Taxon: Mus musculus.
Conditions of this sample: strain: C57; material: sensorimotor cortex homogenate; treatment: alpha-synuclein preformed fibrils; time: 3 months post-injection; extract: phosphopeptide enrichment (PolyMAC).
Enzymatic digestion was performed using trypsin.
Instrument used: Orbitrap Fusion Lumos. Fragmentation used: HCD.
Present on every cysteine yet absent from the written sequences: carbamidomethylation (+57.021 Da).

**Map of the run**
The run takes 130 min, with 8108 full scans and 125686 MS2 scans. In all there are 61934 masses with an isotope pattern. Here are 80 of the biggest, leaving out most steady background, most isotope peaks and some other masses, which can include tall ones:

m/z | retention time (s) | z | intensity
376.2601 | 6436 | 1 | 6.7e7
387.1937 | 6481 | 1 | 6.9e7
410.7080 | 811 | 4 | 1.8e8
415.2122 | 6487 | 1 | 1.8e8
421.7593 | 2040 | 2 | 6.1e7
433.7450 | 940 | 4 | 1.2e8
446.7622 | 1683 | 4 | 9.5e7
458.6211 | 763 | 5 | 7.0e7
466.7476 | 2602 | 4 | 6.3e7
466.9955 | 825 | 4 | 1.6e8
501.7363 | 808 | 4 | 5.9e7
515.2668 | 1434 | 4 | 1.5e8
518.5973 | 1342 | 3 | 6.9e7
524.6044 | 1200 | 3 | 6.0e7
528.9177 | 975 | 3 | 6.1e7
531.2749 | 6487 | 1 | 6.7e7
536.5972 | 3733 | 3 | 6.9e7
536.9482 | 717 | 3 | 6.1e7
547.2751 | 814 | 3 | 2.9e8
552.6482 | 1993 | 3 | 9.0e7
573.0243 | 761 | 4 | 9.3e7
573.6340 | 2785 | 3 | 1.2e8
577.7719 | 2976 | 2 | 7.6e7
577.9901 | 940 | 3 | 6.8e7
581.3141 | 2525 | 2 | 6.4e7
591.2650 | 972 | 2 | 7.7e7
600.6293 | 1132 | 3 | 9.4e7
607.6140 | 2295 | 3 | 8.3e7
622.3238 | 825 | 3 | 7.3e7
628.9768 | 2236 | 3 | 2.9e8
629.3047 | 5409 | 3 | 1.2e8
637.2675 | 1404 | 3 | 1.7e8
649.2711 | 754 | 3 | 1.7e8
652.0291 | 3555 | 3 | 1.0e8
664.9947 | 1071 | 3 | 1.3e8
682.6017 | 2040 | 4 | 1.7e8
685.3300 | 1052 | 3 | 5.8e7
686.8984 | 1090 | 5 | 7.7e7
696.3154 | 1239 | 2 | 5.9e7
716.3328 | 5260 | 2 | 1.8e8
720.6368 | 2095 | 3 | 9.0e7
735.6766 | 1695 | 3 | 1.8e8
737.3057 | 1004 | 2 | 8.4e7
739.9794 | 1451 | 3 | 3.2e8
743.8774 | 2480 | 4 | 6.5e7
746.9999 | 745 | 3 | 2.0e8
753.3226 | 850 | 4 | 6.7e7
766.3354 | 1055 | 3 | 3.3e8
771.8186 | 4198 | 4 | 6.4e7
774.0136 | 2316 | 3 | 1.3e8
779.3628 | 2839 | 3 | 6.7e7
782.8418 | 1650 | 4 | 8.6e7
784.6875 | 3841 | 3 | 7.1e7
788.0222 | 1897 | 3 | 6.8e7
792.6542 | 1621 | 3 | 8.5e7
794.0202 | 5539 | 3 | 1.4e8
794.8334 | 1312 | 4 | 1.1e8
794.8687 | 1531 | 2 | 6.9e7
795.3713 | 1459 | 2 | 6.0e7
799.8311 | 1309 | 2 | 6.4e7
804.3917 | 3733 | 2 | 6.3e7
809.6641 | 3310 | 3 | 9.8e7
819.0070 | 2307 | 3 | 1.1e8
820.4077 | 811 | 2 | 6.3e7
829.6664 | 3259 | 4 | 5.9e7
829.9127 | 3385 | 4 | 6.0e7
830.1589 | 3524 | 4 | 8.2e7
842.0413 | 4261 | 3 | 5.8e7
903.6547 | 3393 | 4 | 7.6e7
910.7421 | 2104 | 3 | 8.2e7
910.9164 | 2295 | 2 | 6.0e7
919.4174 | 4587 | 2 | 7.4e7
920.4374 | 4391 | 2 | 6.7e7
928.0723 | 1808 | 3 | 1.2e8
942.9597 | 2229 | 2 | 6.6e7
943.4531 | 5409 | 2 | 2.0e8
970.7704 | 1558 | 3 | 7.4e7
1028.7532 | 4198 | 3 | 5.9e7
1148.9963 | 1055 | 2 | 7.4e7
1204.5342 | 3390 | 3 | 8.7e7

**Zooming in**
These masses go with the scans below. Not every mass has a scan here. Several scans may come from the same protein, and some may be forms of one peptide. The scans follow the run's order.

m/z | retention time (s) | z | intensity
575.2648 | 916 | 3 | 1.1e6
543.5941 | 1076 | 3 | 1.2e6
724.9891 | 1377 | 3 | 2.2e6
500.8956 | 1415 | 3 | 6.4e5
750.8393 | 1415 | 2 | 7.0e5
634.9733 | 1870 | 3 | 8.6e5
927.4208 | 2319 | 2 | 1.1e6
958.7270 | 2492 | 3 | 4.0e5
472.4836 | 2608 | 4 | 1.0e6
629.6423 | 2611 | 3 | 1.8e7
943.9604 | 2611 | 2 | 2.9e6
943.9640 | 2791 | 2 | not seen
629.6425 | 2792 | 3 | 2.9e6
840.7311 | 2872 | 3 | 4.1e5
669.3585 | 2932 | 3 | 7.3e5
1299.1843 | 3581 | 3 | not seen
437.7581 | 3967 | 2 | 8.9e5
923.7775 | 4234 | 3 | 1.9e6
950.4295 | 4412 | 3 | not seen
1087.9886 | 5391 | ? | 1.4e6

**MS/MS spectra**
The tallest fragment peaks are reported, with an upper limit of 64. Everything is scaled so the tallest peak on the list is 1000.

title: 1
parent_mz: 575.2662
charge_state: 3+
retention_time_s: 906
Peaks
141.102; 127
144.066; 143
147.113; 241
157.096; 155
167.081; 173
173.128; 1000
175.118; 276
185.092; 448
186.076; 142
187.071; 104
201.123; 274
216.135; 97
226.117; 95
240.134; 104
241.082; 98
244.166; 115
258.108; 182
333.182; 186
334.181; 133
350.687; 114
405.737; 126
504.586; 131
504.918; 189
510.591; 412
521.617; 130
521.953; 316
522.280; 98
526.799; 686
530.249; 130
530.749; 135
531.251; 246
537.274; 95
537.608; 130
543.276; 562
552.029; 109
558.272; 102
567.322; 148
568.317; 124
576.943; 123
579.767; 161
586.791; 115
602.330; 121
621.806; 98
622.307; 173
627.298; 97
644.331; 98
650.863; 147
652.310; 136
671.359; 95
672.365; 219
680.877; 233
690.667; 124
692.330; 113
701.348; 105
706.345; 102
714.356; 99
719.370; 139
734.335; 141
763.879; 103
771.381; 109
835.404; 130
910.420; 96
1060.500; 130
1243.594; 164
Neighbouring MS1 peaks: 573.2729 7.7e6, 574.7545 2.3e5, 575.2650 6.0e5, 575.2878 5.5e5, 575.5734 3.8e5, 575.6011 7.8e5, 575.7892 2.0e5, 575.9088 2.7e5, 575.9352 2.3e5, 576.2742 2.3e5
Peptide: no reliable match

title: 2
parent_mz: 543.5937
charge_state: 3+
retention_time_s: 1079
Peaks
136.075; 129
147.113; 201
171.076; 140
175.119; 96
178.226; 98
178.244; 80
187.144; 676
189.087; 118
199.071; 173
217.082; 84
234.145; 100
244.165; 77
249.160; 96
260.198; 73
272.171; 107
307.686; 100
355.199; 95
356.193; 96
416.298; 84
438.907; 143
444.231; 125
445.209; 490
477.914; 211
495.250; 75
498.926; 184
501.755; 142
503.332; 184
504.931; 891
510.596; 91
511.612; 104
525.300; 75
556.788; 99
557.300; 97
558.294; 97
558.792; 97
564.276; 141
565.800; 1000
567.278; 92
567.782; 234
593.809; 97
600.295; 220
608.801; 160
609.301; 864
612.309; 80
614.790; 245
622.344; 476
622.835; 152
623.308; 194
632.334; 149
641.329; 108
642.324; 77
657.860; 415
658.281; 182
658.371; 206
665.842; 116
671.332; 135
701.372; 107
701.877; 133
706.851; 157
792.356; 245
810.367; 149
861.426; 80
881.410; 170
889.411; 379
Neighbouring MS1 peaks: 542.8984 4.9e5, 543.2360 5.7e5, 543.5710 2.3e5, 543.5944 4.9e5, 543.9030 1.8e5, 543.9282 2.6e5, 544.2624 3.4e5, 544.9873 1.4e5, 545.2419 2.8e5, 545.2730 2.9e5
Peptide: ESALSRAS(ph)DESLRK
Assignment confidence: 60%
Competing matches: ESALS(ph)RASDESLRK 25%; ESALSRASDES(ph)LRK 15%
Source protein: Sodium-dependent phosphate transporter 2 (Slc20a2, Q80UP8)
Peak assignments (first sequence):
147.113 → y1
416.298 → y3
503.332 → y4
614.790 → y10++
671.332 → y11++
706.851 → y12++
217.082 → b2
307.686 → y5-H2O++
444.231 → y8-H3PO4++
565.800 → y10-H3PO4++
622.344 → y11-H3PO4++
657.860 → y12-H3PO4++
701.372 → y13-H3PO4++
199.071 → b2-H2O
189.087 → a2
701.877 → y13-H3PO4++ 13C

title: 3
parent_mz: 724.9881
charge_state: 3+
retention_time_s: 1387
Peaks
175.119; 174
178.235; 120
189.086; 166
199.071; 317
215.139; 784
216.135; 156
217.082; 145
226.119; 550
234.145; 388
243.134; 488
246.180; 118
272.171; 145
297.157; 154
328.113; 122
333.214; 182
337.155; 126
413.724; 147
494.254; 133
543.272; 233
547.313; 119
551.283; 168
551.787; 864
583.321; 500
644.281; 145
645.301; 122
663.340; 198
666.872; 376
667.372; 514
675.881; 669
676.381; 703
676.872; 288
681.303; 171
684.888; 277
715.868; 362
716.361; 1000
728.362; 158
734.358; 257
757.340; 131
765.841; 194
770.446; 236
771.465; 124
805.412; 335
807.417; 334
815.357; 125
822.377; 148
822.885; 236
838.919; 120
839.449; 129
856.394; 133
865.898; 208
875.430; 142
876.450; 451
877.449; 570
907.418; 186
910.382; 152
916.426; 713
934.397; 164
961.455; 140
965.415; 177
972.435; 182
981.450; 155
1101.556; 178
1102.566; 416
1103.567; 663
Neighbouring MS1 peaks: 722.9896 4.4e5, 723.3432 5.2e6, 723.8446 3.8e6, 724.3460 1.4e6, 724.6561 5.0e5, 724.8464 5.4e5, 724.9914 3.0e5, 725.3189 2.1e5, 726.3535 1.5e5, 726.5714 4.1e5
Peptide: LETSLQDRDQGGS(ph)QEDVSK via the M+1 peak
Assignment confidence: 50%
Source protein: Erythrocyte membrane protein band 4.1 like 1 (Epb41l1, E9PV14), if the peptide is right
Peak assignments:
234.145 → y2
333.214 → y3
965.415 → y17++
243.134 → b2
216.135 → y2-H2O
765.841 → y14-H3PO4++
822.377 → y15-H3PO4++
865.898 → y16-H3PO4++
916.426 → y17-H3PO4++
215.139 → a2
822.885 → y15-H3PO4++ 13C

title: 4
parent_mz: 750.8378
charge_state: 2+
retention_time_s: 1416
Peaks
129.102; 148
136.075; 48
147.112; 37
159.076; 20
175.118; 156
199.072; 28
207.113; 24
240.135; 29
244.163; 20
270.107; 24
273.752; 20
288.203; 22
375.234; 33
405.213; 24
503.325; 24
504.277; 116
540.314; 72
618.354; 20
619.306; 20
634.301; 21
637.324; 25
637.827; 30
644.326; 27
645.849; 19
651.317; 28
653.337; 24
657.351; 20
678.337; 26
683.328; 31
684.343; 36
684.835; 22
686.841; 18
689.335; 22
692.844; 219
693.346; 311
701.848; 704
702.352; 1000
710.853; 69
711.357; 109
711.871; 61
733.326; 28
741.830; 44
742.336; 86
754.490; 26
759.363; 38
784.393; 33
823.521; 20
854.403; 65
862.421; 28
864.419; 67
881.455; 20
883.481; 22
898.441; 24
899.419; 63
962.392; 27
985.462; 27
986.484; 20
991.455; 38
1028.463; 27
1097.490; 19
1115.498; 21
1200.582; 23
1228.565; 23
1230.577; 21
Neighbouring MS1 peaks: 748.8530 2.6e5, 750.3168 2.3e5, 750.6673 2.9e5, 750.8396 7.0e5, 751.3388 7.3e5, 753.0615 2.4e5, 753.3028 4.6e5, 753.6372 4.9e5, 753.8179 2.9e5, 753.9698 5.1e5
Peptide: ESALSRAS(ph)DESLR
Assignment confidence: 90%
Competing matches: ESALS(ph)RASDESLR 5%
Source protein: Sodium-dependent phosphate transporter 2 (Slc20a2, Q80UP8)
Peak assignments (first sequence):
175.118 → y1
288.203 → y2
375.234 → y3
504.277 → y4
619.306 → y5
644.326 → b6
759.363 → y7-H3PO4
637.324 → y12-H3PO4++
199.072 → b2-H2O
270.107 → b3-H2O
784.393 → b8-H3PO4
899.419 → b9-H3PO4
1028.463 → b10-H3PO4
1115.498 → b11-H3PO4
1228.565 → b12-H3PO4
701.848 → prec-H3PO4++
741.830 → prec-H2O++
742.336 → prec-NH3++
637.827 → y12-H3PO4++ 13C
702.352 → prec-H3PO4++ 13C

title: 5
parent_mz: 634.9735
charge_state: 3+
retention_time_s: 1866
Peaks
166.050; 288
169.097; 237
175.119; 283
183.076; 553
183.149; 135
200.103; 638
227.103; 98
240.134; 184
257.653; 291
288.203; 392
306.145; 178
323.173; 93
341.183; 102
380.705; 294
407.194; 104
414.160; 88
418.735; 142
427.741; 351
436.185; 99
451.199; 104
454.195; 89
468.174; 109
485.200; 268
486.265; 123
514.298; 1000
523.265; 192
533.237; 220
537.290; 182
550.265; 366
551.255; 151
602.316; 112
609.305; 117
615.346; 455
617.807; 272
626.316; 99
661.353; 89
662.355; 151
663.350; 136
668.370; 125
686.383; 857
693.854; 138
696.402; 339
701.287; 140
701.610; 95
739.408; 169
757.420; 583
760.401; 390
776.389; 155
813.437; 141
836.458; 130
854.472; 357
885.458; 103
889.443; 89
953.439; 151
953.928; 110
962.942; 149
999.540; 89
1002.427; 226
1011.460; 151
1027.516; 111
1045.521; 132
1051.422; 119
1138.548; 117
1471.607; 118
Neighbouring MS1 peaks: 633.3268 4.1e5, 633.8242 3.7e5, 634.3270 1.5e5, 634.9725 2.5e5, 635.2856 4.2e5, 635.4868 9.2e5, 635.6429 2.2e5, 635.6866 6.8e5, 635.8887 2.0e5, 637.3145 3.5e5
Peptide: AAYLKDGS(ph)KEPIVEM(ox)R
Assignment confidence: 99%
Source protein: Neural cell adhesion molecule 2 (Ncam2, O35136)
Peak assignments:
175.119 → y1
451.199 → y3
550.265 → y4
663.350 → y5
760.401 → y6
380.705 → y6++
889.443 → y7
306.145 → b3
662.355 → b6
486.265 → y4-CH4SO
533.237 → y4-NH3
323.173 → y5-H2O++
696.402 → y6-CH4SO
693.854 → y12-H3PO4++
1045.521 → b10-H3PO4
523.265 → b10-H3PO4++
602.316 → prec-H3PO4+++

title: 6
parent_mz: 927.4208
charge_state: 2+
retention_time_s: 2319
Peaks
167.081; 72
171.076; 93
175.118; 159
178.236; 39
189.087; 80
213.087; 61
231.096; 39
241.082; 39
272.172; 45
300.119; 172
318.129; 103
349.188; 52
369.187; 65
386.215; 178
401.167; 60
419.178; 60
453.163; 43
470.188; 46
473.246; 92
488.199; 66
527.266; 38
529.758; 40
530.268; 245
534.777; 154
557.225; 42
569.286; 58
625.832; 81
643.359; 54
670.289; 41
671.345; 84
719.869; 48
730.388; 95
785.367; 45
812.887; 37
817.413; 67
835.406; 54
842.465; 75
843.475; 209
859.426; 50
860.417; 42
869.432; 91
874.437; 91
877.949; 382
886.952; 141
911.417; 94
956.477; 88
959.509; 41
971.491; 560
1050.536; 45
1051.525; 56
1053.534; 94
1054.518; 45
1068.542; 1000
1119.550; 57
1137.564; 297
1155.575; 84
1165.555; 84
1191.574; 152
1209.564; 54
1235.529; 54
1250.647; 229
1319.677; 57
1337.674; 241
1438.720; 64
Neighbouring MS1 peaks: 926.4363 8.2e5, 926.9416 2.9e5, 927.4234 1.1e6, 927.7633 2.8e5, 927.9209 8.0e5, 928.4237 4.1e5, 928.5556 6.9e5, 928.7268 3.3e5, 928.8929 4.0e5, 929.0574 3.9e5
Peptide: TSETSIS(ph)PPGSSIGSPNR
Assignment confidence: 99%
Source protein: Actin-binding LIM protein 3 (Ablim3, Q69ZX8)
Peak assignments:
175.118 → y1
386.215 → y3
473.246 → y4
530.268 → y5
643.359 → y6
730.388 → y7
817.413 → y8
874.437 → y9
971.491 → y10
1068.542 → y11
534.777 → y11++
1235.529 → y12
189.087 → b2
318.129 → b3
419.178 → b4
369.187 → y3-NH3
1050.536 → y11-H2O
1051.525 → y11-NH3
1137.564 → y12-H3PO4
569.286 → y12-H3PO4++
1250.647 → y13-H3PO4
625.832 → y13-H3PO4++
1337.674 → y14-H3PO4
1438.720 → y15-H3PO4
719.869 → y15-H3PO4++
171.076 → b2-H2O
300.119 → b3-H2O
401.167 → b4-H2O
488.199 → b5-H2O
785.367 → b8-H3PO4
213.087 → internal ET-H2O
231.096 → internal ET

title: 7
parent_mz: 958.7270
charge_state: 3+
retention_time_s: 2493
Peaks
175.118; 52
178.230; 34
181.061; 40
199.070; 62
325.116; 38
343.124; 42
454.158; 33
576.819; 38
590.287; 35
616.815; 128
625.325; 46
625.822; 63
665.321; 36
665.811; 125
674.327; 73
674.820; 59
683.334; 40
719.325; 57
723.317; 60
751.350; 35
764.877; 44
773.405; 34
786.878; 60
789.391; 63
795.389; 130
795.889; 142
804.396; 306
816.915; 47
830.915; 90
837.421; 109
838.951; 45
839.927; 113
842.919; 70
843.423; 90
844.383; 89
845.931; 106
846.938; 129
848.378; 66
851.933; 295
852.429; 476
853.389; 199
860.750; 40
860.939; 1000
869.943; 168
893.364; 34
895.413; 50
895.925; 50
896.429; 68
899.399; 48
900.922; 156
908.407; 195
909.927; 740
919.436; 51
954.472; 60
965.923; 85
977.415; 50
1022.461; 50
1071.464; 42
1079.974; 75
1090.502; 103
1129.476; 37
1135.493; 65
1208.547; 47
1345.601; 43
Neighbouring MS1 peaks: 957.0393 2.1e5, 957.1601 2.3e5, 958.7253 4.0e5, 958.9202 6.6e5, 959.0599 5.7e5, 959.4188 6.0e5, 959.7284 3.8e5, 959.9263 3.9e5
Peptide: ESGSEQDLDGAGERAS(ph)DLEEEENATR
Assignment confidence: 99%
Source protein: Zinc finger CCCH domain-containing protein 18 (Zc3h18, Q0P678)
Peak assignments:
175.118 → y1
590.287 → y5
719.325 → y6
848.378 → y7
977.415 → y8
1090.502 → y9
893.364 → y15++
1071.464 → y19++
1345.601 → y12-H3PO4
751.350 → y13-H3PO4++
844.383 → y15-H3PO4++
908.407 → y17-H3PO4++
965.923 → y18-H3PO4++
1022.461 → y19-H3PO4++
1079.974 → y20-H3PO4++
1208.547 → y22-H3PO4++
199.070 → b2-H2O
343.124 → b4-H2O

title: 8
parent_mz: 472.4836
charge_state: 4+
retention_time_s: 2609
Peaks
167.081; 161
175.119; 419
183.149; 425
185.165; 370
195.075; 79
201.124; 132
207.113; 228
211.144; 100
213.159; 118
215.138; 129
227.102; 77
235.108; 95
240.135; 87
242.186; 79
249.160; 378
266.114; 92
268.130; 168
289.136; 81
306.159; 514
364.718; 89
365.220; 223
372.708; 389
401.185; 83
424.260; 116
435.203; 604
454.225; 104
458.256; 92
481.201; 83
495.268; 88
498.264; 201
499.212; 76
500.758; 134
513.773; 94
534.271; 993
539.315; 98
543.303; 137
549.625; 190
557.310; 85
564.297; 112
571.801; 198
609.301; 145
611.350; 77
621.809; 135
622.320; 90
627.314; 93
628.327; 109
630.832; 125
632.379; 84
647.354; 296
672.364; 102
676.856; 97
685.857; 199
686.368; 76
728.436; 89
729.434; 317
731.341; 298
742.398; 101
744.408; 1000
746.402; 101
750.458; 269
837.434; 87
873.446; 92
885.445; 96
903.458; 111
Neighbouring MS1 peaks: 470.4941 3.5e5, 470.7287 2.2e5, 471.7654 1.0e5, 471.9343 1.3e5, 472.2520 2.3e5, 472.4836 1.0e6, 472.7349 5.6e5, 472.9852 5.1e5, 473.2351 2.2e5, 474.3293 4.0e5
Relative to scan 5, the neutral mass is about 15.99 Da lighter. The peaks in common include scan 5's y1. Shifted by that mass, divided by the ion's charge: that scan's y3 to 435.203, y4 to 534.271, y5 to 647.354, y6 to 744.408, y6++ to 372.708.
Peptide: AAYLKDGS(ph)KEPIVEMR
Assignment confidence: 99%
Source protein: Neural cell adhesion molecule 2 (Ncam2, O35136)
Peak assignments:
175.119 → y1
306.159 → y2
435.203 → y3
534.271 → y4
647.354 → y5
744.408 → y6
372.708 → y6++
873.446 → y7
289.136 → y2-NH3
564.297 → y10-H3PO4++
621.809 → y11-H3PO4++
685.857 → y12-H3PO4++
571.801 → b11-H3PO4++
742.398 → b14-H3PO4++
183.149 → internal PI-CO
185.165 → internal IV-CO
207.113 → internal AY-CO
211.144 → internal PI
213.159 → internal IV
227.102 → internal EP
235.108 → internal AY
242.186 → internal LK

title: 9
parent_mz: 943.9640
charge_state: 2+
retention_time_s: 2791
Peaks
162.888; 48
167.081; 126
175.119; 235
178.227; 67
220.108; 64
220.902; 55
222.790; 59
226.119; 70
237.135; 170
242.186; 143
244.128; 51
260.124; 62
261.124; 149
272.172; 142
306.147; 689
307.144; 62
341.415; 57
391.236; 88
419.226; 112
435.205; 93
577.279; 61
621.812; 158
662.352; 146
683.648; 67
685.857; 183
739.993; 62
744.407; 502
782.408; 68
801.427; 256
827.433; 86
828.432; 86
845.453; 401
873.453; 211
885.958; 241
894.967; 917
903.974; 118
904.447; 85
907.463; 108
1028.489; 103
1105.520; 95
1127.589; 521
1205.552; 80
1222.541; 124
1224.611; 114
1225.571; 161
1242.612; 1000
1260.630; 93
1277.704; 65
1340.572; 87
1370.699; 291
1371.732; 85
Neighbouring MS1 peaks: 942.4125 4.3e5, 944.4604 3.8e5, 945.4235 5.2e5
The same neutral mass as scan 8, in a different charge state, but 3 min later. The peaks in common include scan 8's y1, y3, y6 and y7.
Peptide: AAYLKDGS(ph)KEPIVEMR
Assignment confidence: 99%
Source protein: Neural cell adhesion molecule 2 (Ncam2, O35136)
Peak assignments:
175.119 → y1
435.205 → y3
744.407 → y6
873.453 → y7
1225.571 → y10
1340.572 → y11
306.147 → b3
419.226 → b4
662.352 → b6
1127.589 → y10-H3PO4
1242.612 → y11-H3PO4
621.812 → y11-H3PO4++
1370.699 → y12-H3PO4
685.857 → y12-H3PO4++
1222.541 → b11-H2O
391.236 → a4
894.967 → prec-H3PO4++
242.186 → internal LK
244.128 → internal KD

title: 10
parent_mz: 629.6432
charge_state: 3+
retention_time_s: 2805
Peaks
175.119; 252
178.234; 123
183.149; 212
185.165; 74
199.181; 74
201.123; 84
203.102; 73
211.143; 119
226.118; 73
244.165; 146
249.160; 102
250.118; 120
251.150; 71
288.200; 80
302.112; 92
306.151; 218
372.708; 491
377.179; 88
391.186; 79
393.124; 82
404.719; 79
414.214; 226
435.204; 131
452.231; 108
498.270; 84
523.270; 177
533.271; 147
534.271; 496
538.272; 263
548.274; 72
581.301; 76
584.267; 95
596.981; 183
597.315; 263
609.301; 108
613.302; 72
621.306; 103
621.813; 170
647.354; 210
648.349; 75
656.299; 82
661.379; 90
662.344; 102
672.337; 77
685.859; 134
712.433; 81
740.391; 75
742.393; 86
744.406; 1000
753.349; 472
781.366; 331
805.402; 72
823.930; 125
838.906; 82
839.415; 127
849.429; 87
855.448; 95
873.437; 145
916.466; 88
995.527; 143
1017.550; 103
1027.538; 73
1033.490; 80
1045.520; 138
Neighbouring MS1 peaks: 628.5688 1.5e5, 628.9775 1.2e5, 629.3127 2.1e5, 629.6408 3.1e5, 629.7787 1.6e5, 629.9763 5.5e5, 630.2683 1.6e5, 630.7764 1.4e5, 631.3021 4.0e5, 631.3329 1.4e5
Same neutral mass as scan 8, in a different charge state, but 3 min later. The peaks in common include that scan's y1, y3, y4, y5, y6, y6++ and y7.
Peptide: AAYLKDGS(ph)KEPIVEMR
Assignment confidence: 99%
Source protein: Neural cell adhesion molecule 2 (Ncam2, O35136)
Peak assignments:
175.119 → y1
435.204 → y3
534.271 → y4
647.354 → y5
744.406 → y6
372.708 → y6++
873.437 → y7
662.344 → b6
855.448 → y7-H2O
621.813 → y11-H3PO4++
685.859 → y12-H3PO4++
823.930 → y14-H3PO4++
1045.520 → b10-H3PO4
523.270 → b10-H3PO4++
742.393 → b14-H3PO4++
596.981 → prec-H3PO4+++
183.149 → internal PI-CO
211.143 → internal PI
597.315 → prec-H3PO4+++ 13C

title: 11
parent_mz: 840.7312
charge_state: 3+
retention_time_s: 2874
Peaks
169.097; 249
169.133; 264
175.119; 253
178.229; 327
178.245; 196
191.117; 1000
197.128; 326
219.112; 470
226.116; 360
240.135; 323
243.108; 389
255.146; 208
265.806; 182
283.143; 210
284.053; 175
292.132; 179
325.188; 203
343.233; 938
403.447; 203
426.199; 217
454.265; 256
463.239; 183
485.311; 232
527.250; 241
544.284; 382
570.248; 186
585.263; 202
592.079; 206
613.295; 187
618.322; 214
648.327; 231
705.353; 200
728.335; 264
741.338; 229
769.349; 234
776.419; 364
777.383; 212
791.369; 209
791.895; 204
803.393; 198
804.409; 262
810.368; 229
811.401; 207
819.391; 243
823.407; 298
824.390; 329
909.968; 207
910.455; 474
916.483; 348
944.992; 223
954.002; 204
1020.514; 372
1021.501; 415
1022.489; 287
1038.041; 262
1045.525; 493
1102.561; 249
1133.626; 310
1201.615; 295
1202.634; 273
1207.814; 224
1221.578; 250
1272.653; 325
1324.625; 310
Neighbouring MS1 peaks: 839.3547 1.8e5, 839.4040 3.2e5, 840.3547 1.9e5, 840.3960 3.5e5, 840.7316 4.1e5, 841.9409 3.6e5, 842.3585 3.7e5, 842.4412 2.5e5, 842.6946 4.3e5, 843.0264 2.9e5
Peptide: AFEGQAHS(ph)GKGPAGVELNSMQPVK via the M+1 peak
Assignment confidence: 90%
Source protein: Solute carrier family 2, facilitated glucose transporter member 3 (Slc2a3, P32037)
Peak assignments:
343.233 → y3
803.393 → y7
916.483 → y8
1045.525 → y9
1201.615 → y11
1272.653 → y12
219.112 → b2
741.338 → b7
454.265 → y4-NH3
705.353 → y14-NH3++
944.992 → y19-H3PO4++
191.117 → a2
226.116 → internal GPA

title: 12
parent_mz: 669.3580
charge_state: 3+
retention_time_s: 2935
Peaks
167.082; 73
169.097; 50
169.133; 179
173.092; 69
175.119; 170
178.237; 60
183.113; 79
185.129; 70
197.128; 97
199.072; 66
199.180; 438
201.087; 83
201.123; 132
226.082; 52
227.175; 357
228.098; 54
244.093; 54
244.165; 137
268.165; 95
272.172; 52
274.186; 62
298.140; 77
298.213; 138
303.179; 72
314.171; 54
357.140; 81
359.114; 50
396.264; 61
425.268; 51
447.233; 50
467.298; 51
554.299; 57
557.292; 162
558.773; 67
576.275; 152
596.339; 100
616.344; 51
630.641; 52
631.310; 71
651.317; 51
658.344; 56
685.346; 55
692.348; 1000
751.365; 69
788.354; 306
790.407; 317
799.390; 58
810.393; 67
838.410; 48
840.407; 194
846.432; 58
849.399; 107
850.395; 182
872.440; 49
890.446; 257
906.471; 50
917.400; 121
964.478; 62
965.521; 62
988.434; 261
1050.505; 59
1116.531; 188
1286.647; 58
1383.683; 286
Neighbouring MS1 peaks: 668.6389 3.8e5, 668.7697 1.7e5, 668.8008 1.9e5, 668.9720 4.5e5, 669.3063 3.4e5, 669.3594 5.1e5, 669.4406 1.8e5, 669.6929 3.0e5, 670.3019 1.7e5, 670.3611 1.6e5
Peptide: LLAEPVPGIKAEPDESNAR
Assignment confidence: 99%
Source protein: Ubiquitin-conjugating enzyme E2 N (Ube2n, P61089)
Peak assignments:
175.119 → y1
447.233 → y4
576.275 → y5
788.354 → y7
917.400 → y8
988.434 → y9
1116.531 → y10
558.773 → y10++
1286.647 → y12
1383.683 → y13
692.348 → y13++
790.407 → y15++
890.446 → y17++
227.175 → b2
298.213 → b3
872.440 → b17-NH3++
199.180 → a2
169.133 → internal PV-CO
173.092 → internal AE-CO
185.129 → internal LA
197.128 → internal PV
201.087 → internal AE
268.165 → internal PGI
298.140 → internal AEP
314.171 → internal LAE
396.264 → internal PGIK
467.298 → internal PGIKA
596.339 → internal PGIKAE

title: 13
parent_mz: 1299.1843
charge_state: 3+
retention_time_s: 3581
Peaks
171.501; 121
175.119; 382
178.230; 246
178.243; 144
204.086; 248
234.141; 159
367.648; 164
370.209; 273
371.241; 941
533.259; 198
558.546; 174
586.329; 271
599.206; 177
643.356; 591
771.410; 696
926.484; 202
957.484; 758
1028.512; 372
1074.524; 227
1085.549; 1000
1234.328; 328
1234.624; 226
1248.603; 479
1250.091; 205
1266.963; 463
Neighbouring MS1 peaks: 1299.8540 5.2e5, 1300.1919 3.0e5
Peptide: IQQFDDEEEEEEEGQGSAES(ph)DGEYGAWQGSQPVR
Assignment confidence: 75%
Competing matches: IQQFDDEEEEEEEGQGS(ph)AESDGEYGAWQGSQPVR 15%
Source protein: Serine/threonine-protein phosphatase 6 regulatory subunit 1 (Ppp6r1, Q7TSI3)
Peak assignments (first sequence):
175.119 → y1
371.241 → y3
586.329 → y5
643.356 → y6
771.410 → y7
957.484 → y8
1028.512 → y9
1085.549 → y10
1248.603 → y11
370.209 → b3

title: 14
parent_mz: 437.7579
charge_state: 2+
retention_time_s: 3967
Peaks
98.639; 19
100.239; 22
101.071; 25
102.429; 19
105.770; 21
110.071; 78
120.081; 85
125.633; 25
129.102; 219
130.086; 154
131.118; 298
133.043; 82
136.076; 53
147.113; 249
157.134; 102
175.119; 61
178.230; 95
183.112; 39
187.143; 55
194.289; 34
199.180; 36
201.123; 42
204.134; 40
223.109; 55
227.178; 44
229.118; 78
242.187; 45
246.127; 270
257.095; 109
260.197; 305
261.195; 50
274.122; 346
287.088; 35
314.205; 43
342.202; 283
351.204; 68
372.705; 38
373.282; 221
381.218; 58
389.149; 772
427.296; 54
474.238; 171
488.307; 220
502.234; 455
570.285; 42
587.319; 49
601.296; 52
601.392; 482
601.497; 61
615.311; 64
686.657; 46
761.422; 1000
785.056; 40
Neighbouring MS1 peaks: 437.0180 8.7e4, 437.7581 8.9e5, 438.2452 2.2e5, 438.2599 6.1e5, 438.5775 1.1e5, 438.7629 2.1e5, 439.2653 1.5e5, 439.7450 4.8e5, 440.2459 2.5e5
Peptide: ICLDILK
Assignment confidence: 90%
Source protein: Ubiquitin-conjugating enzyme E2 N (Ube2n, P61089) (or a close relative)
Peak assignments:
147.113 → y1
260.197 → y2
373.282 → y3
488.307 → y4
601.392 → y5
761.422 → y6
381.218 → y6++
274.122 → b2
502.234 → b4
129.102 → y1-H2O
130.086 → y1-NH3
242.187 → y2-H2O
372.705 → y6-NH3++
246.127 → a2
474.238 → a4
199.180 → internal IL-CO
201.123 → internal LD-CO
227.178 → internal IL
229.118 → internal LD
342.202 → internal LDI
389.149 → internal CLD
133.043 → imm(C(cam))

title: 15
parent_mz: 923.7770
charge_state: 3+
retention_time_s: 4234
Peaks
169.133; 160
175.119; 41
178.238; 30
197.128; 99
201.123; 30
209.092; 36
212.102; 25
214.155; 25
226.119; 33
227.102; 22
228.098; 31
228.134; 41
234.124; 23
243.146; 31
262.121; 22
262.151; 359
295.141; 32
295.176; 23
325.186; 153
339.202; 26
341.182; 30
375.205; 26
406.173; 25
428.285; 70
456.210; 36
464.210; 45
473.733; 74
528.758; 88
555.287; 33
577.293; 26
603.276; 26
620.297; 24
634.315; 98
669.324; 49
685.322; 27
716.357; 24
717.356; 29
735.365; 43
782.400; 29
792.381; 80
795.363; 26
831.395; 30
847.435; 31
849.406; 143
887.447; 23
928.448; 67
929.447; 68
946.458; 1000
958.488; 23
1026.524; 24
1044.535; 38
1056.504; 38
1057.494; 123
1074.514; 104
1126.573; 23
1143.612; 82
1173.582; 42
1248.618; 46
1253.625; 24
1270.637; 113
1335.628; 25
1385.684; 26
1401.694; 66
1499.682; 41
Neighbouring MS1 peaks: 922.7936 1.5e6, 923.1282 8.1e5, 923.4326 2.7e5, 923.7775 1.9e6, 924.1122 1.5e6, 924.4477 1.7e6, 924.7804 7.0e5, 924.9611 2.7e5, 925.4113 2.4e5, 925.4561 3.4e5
Peptide: ASSLNFLNKS(ph)VEEPVQPGGTGLSDSR
Assignment confidence: 99%
Source protein: Kinesin light chain (Klc2, Q91YS4)
Peak assignments:
175.119 → y1
262.151 → y2
464.210 → y4
577.293 → y5
634.315 → y6
735.365 → y7
792.381 → y8
849.406 → y9
946.458 → y10
473.733 → y10++
1074.514 → y11
1173.582 → y12
1270.637 → y13
620.297 → b6
847.435 → b8
1499.682 → b13
717.356 → y7-H2O
831.395 → y9-H2O
928.448 → y10-H2O
1056.504 → y11-H2O
1057.494 → y11-NH3
528.758 → y11-H2O++
1026.524 → y20-H3PO4++
228.098 → b3-H2O
341.182 → b4-H2O
456.210 → b5-NH3
603.276 → b6-NH3
716.357 → b7-NH3
1143.612 → b11-H3PO4
1401.694 → b13-H3PO4
169.133 → internal PV-CO
197.128 → internal PV
201.123 → internal SL
209.092 → internal EP-H2O
212.102 → internal PGG
226.119 → internal QP
227.102 → internal EP
228.134 → internal LN
234.124 → internal NF-CO
243.146 → internal NK
262.121 → internal NF
325.186 → internal PVQ
375.205 → internal LNF
929.447 → y10-H2O 13C

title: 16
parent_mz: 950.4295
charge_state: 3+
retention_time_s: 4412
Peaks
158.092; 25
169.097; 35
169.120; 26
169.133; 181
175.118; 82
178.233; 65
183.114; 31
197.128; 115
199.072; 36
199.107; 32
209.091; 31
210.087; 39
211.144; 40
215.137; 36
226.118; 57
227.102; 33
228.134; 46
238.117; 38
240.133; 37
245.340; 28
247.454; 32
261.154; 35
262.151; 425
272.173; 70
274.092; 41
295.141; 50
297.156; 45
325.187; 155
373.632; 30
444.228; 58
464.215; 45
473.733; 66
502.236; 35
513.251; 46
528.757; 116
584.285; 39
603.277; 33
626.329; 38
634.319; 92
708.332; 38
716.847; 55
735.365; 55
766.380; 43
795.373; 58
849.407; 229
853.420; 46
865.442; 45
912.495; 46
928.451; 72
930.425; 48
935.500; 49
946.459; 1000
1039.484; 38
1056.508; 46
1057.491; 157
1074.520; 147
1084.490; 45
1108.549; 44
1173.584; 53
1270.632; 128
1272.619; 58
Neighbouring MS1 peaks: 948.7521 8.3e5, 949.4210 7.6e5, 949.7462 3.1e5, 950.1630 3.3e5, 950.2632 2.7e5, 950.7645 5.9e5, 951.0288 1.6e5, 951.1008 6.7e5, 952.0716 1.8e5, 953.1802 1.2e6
Peptide: AS(ph)SLNFLNKS(ph)VEEPVQPGGTGLSDSR
Assignment confidence: 35%
Competing matches: ASS(ph)LNFLNKS(ph)VEEPVQPGGTGLSDSR 35%; AS(ph)S(ph)LNFLNKSVEEPVQPGGTGLSDSR 15%
Source protein: Kinesin light chain (Klc2, Q91YS4)
Peak assignments (first sequence):
175.118 → y1
262.151 → y2
464.215 → y4
634.319 → y6
735.365 → y7
849.407 → y9
946.459 → y10
473.733 → y10++
1074.520 → y11
1173.584 → y12
1270.632 → y13
158.092 → y1-NH3
928.451 → y10-H2O
1056.508 → y11-H2O
1057.491 → y11-NH3
528.757 → y11-H2O++
169.133 → internal PV-CO
197.128 → internal PV
199.107 → internal EP-CO
209.091 → internal EP-H2O
226.118 → internal QP
227.102 → internal EP
228.134 → internal LN
325.187 → internal PVQ

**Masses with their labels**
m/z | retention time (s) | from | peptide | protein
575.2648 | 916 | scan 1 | unknown | -
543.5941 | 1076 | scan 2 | ESALSRAS(ph)DESLRK (site uncertain) | Slc20a2
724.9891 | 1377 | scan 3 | LETSLQDRDQGGS(ph)QEDVSK via the M+1 peak (uncertain) | Epb41l1, if the peptide is right
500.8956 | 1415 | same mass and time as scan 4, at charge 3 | ESALSRAS(ph)DESLR (site uncertain) | Slc20a2
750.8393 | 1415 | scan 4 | ESALSRAS(ph)DESLR (site uncertain) | Slc20a2
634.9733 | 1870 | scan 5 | AAYLKDGS(ph)KEPIVEM(ox)R | Ncam2
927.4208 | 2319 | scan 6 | TSETSIS(ph)PPGSSIGSPNR | Ablim3
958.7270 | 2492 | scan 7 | ESGSEQDLDGAGERAS(ph)DLEEEENATR | Zc3h18
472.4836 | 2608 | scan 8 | AAYLKDGS(ph)KEPIVEMR | Ncam2
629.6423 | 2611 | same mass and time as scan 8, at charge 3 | AAYLKDGS(ph)KEPIVEMR | Ncam2
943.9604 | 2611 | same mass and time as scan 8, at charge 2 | AAYLKDGS(ph)KEPIVEMR | Ncam2
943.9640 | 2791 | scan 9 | AAYLKDGS(ph)KEPIVEMR | Ncam2
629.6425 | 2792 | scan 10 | AAYLKDGS(ph)KEPIVEMR | Ncam2
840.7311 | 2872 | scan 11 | AFEGQAHS(ph)GKGPAGVELNSMQPVK via the M+1 peak | Slc2a3
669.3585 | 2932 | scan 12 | LLAEPVPGIKAEPDESNAR | Ube2n
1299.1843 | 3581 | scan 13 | IQQFDDEEEEEEEGQGSAES(ph)DGEYGAWQGSQPVR (site uncertain) | Ppp6r1
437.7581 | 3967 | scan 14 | ICLDILK | Ube2n (or a close relative)
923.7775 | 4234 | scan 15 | ASSLNFLNKS(ph)VEEPVQPGGTGLSDSR | Klc2
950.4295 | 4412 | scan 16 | AS(ph)SLNFLNKS(ph)VEEPVQPGGTGLSDSR (site uncertain) | Klc2
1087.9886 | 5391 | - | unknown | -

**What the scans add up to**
- Scans 2 and 4: 2 peptides of Sodium-dependent phosphate transporter 2 (Slc20a2, Q80UP8). These scans cover residues 249-262 of its 656 residues.
- Scans 12 and 14: 2 peptides of Ubiquitin-conjugating enzyme E2 N (Ube2n, P61089). These scans cover residues 15-33 and 86-92 of its 152 residues. 1 of the peptides could also come from a close relative.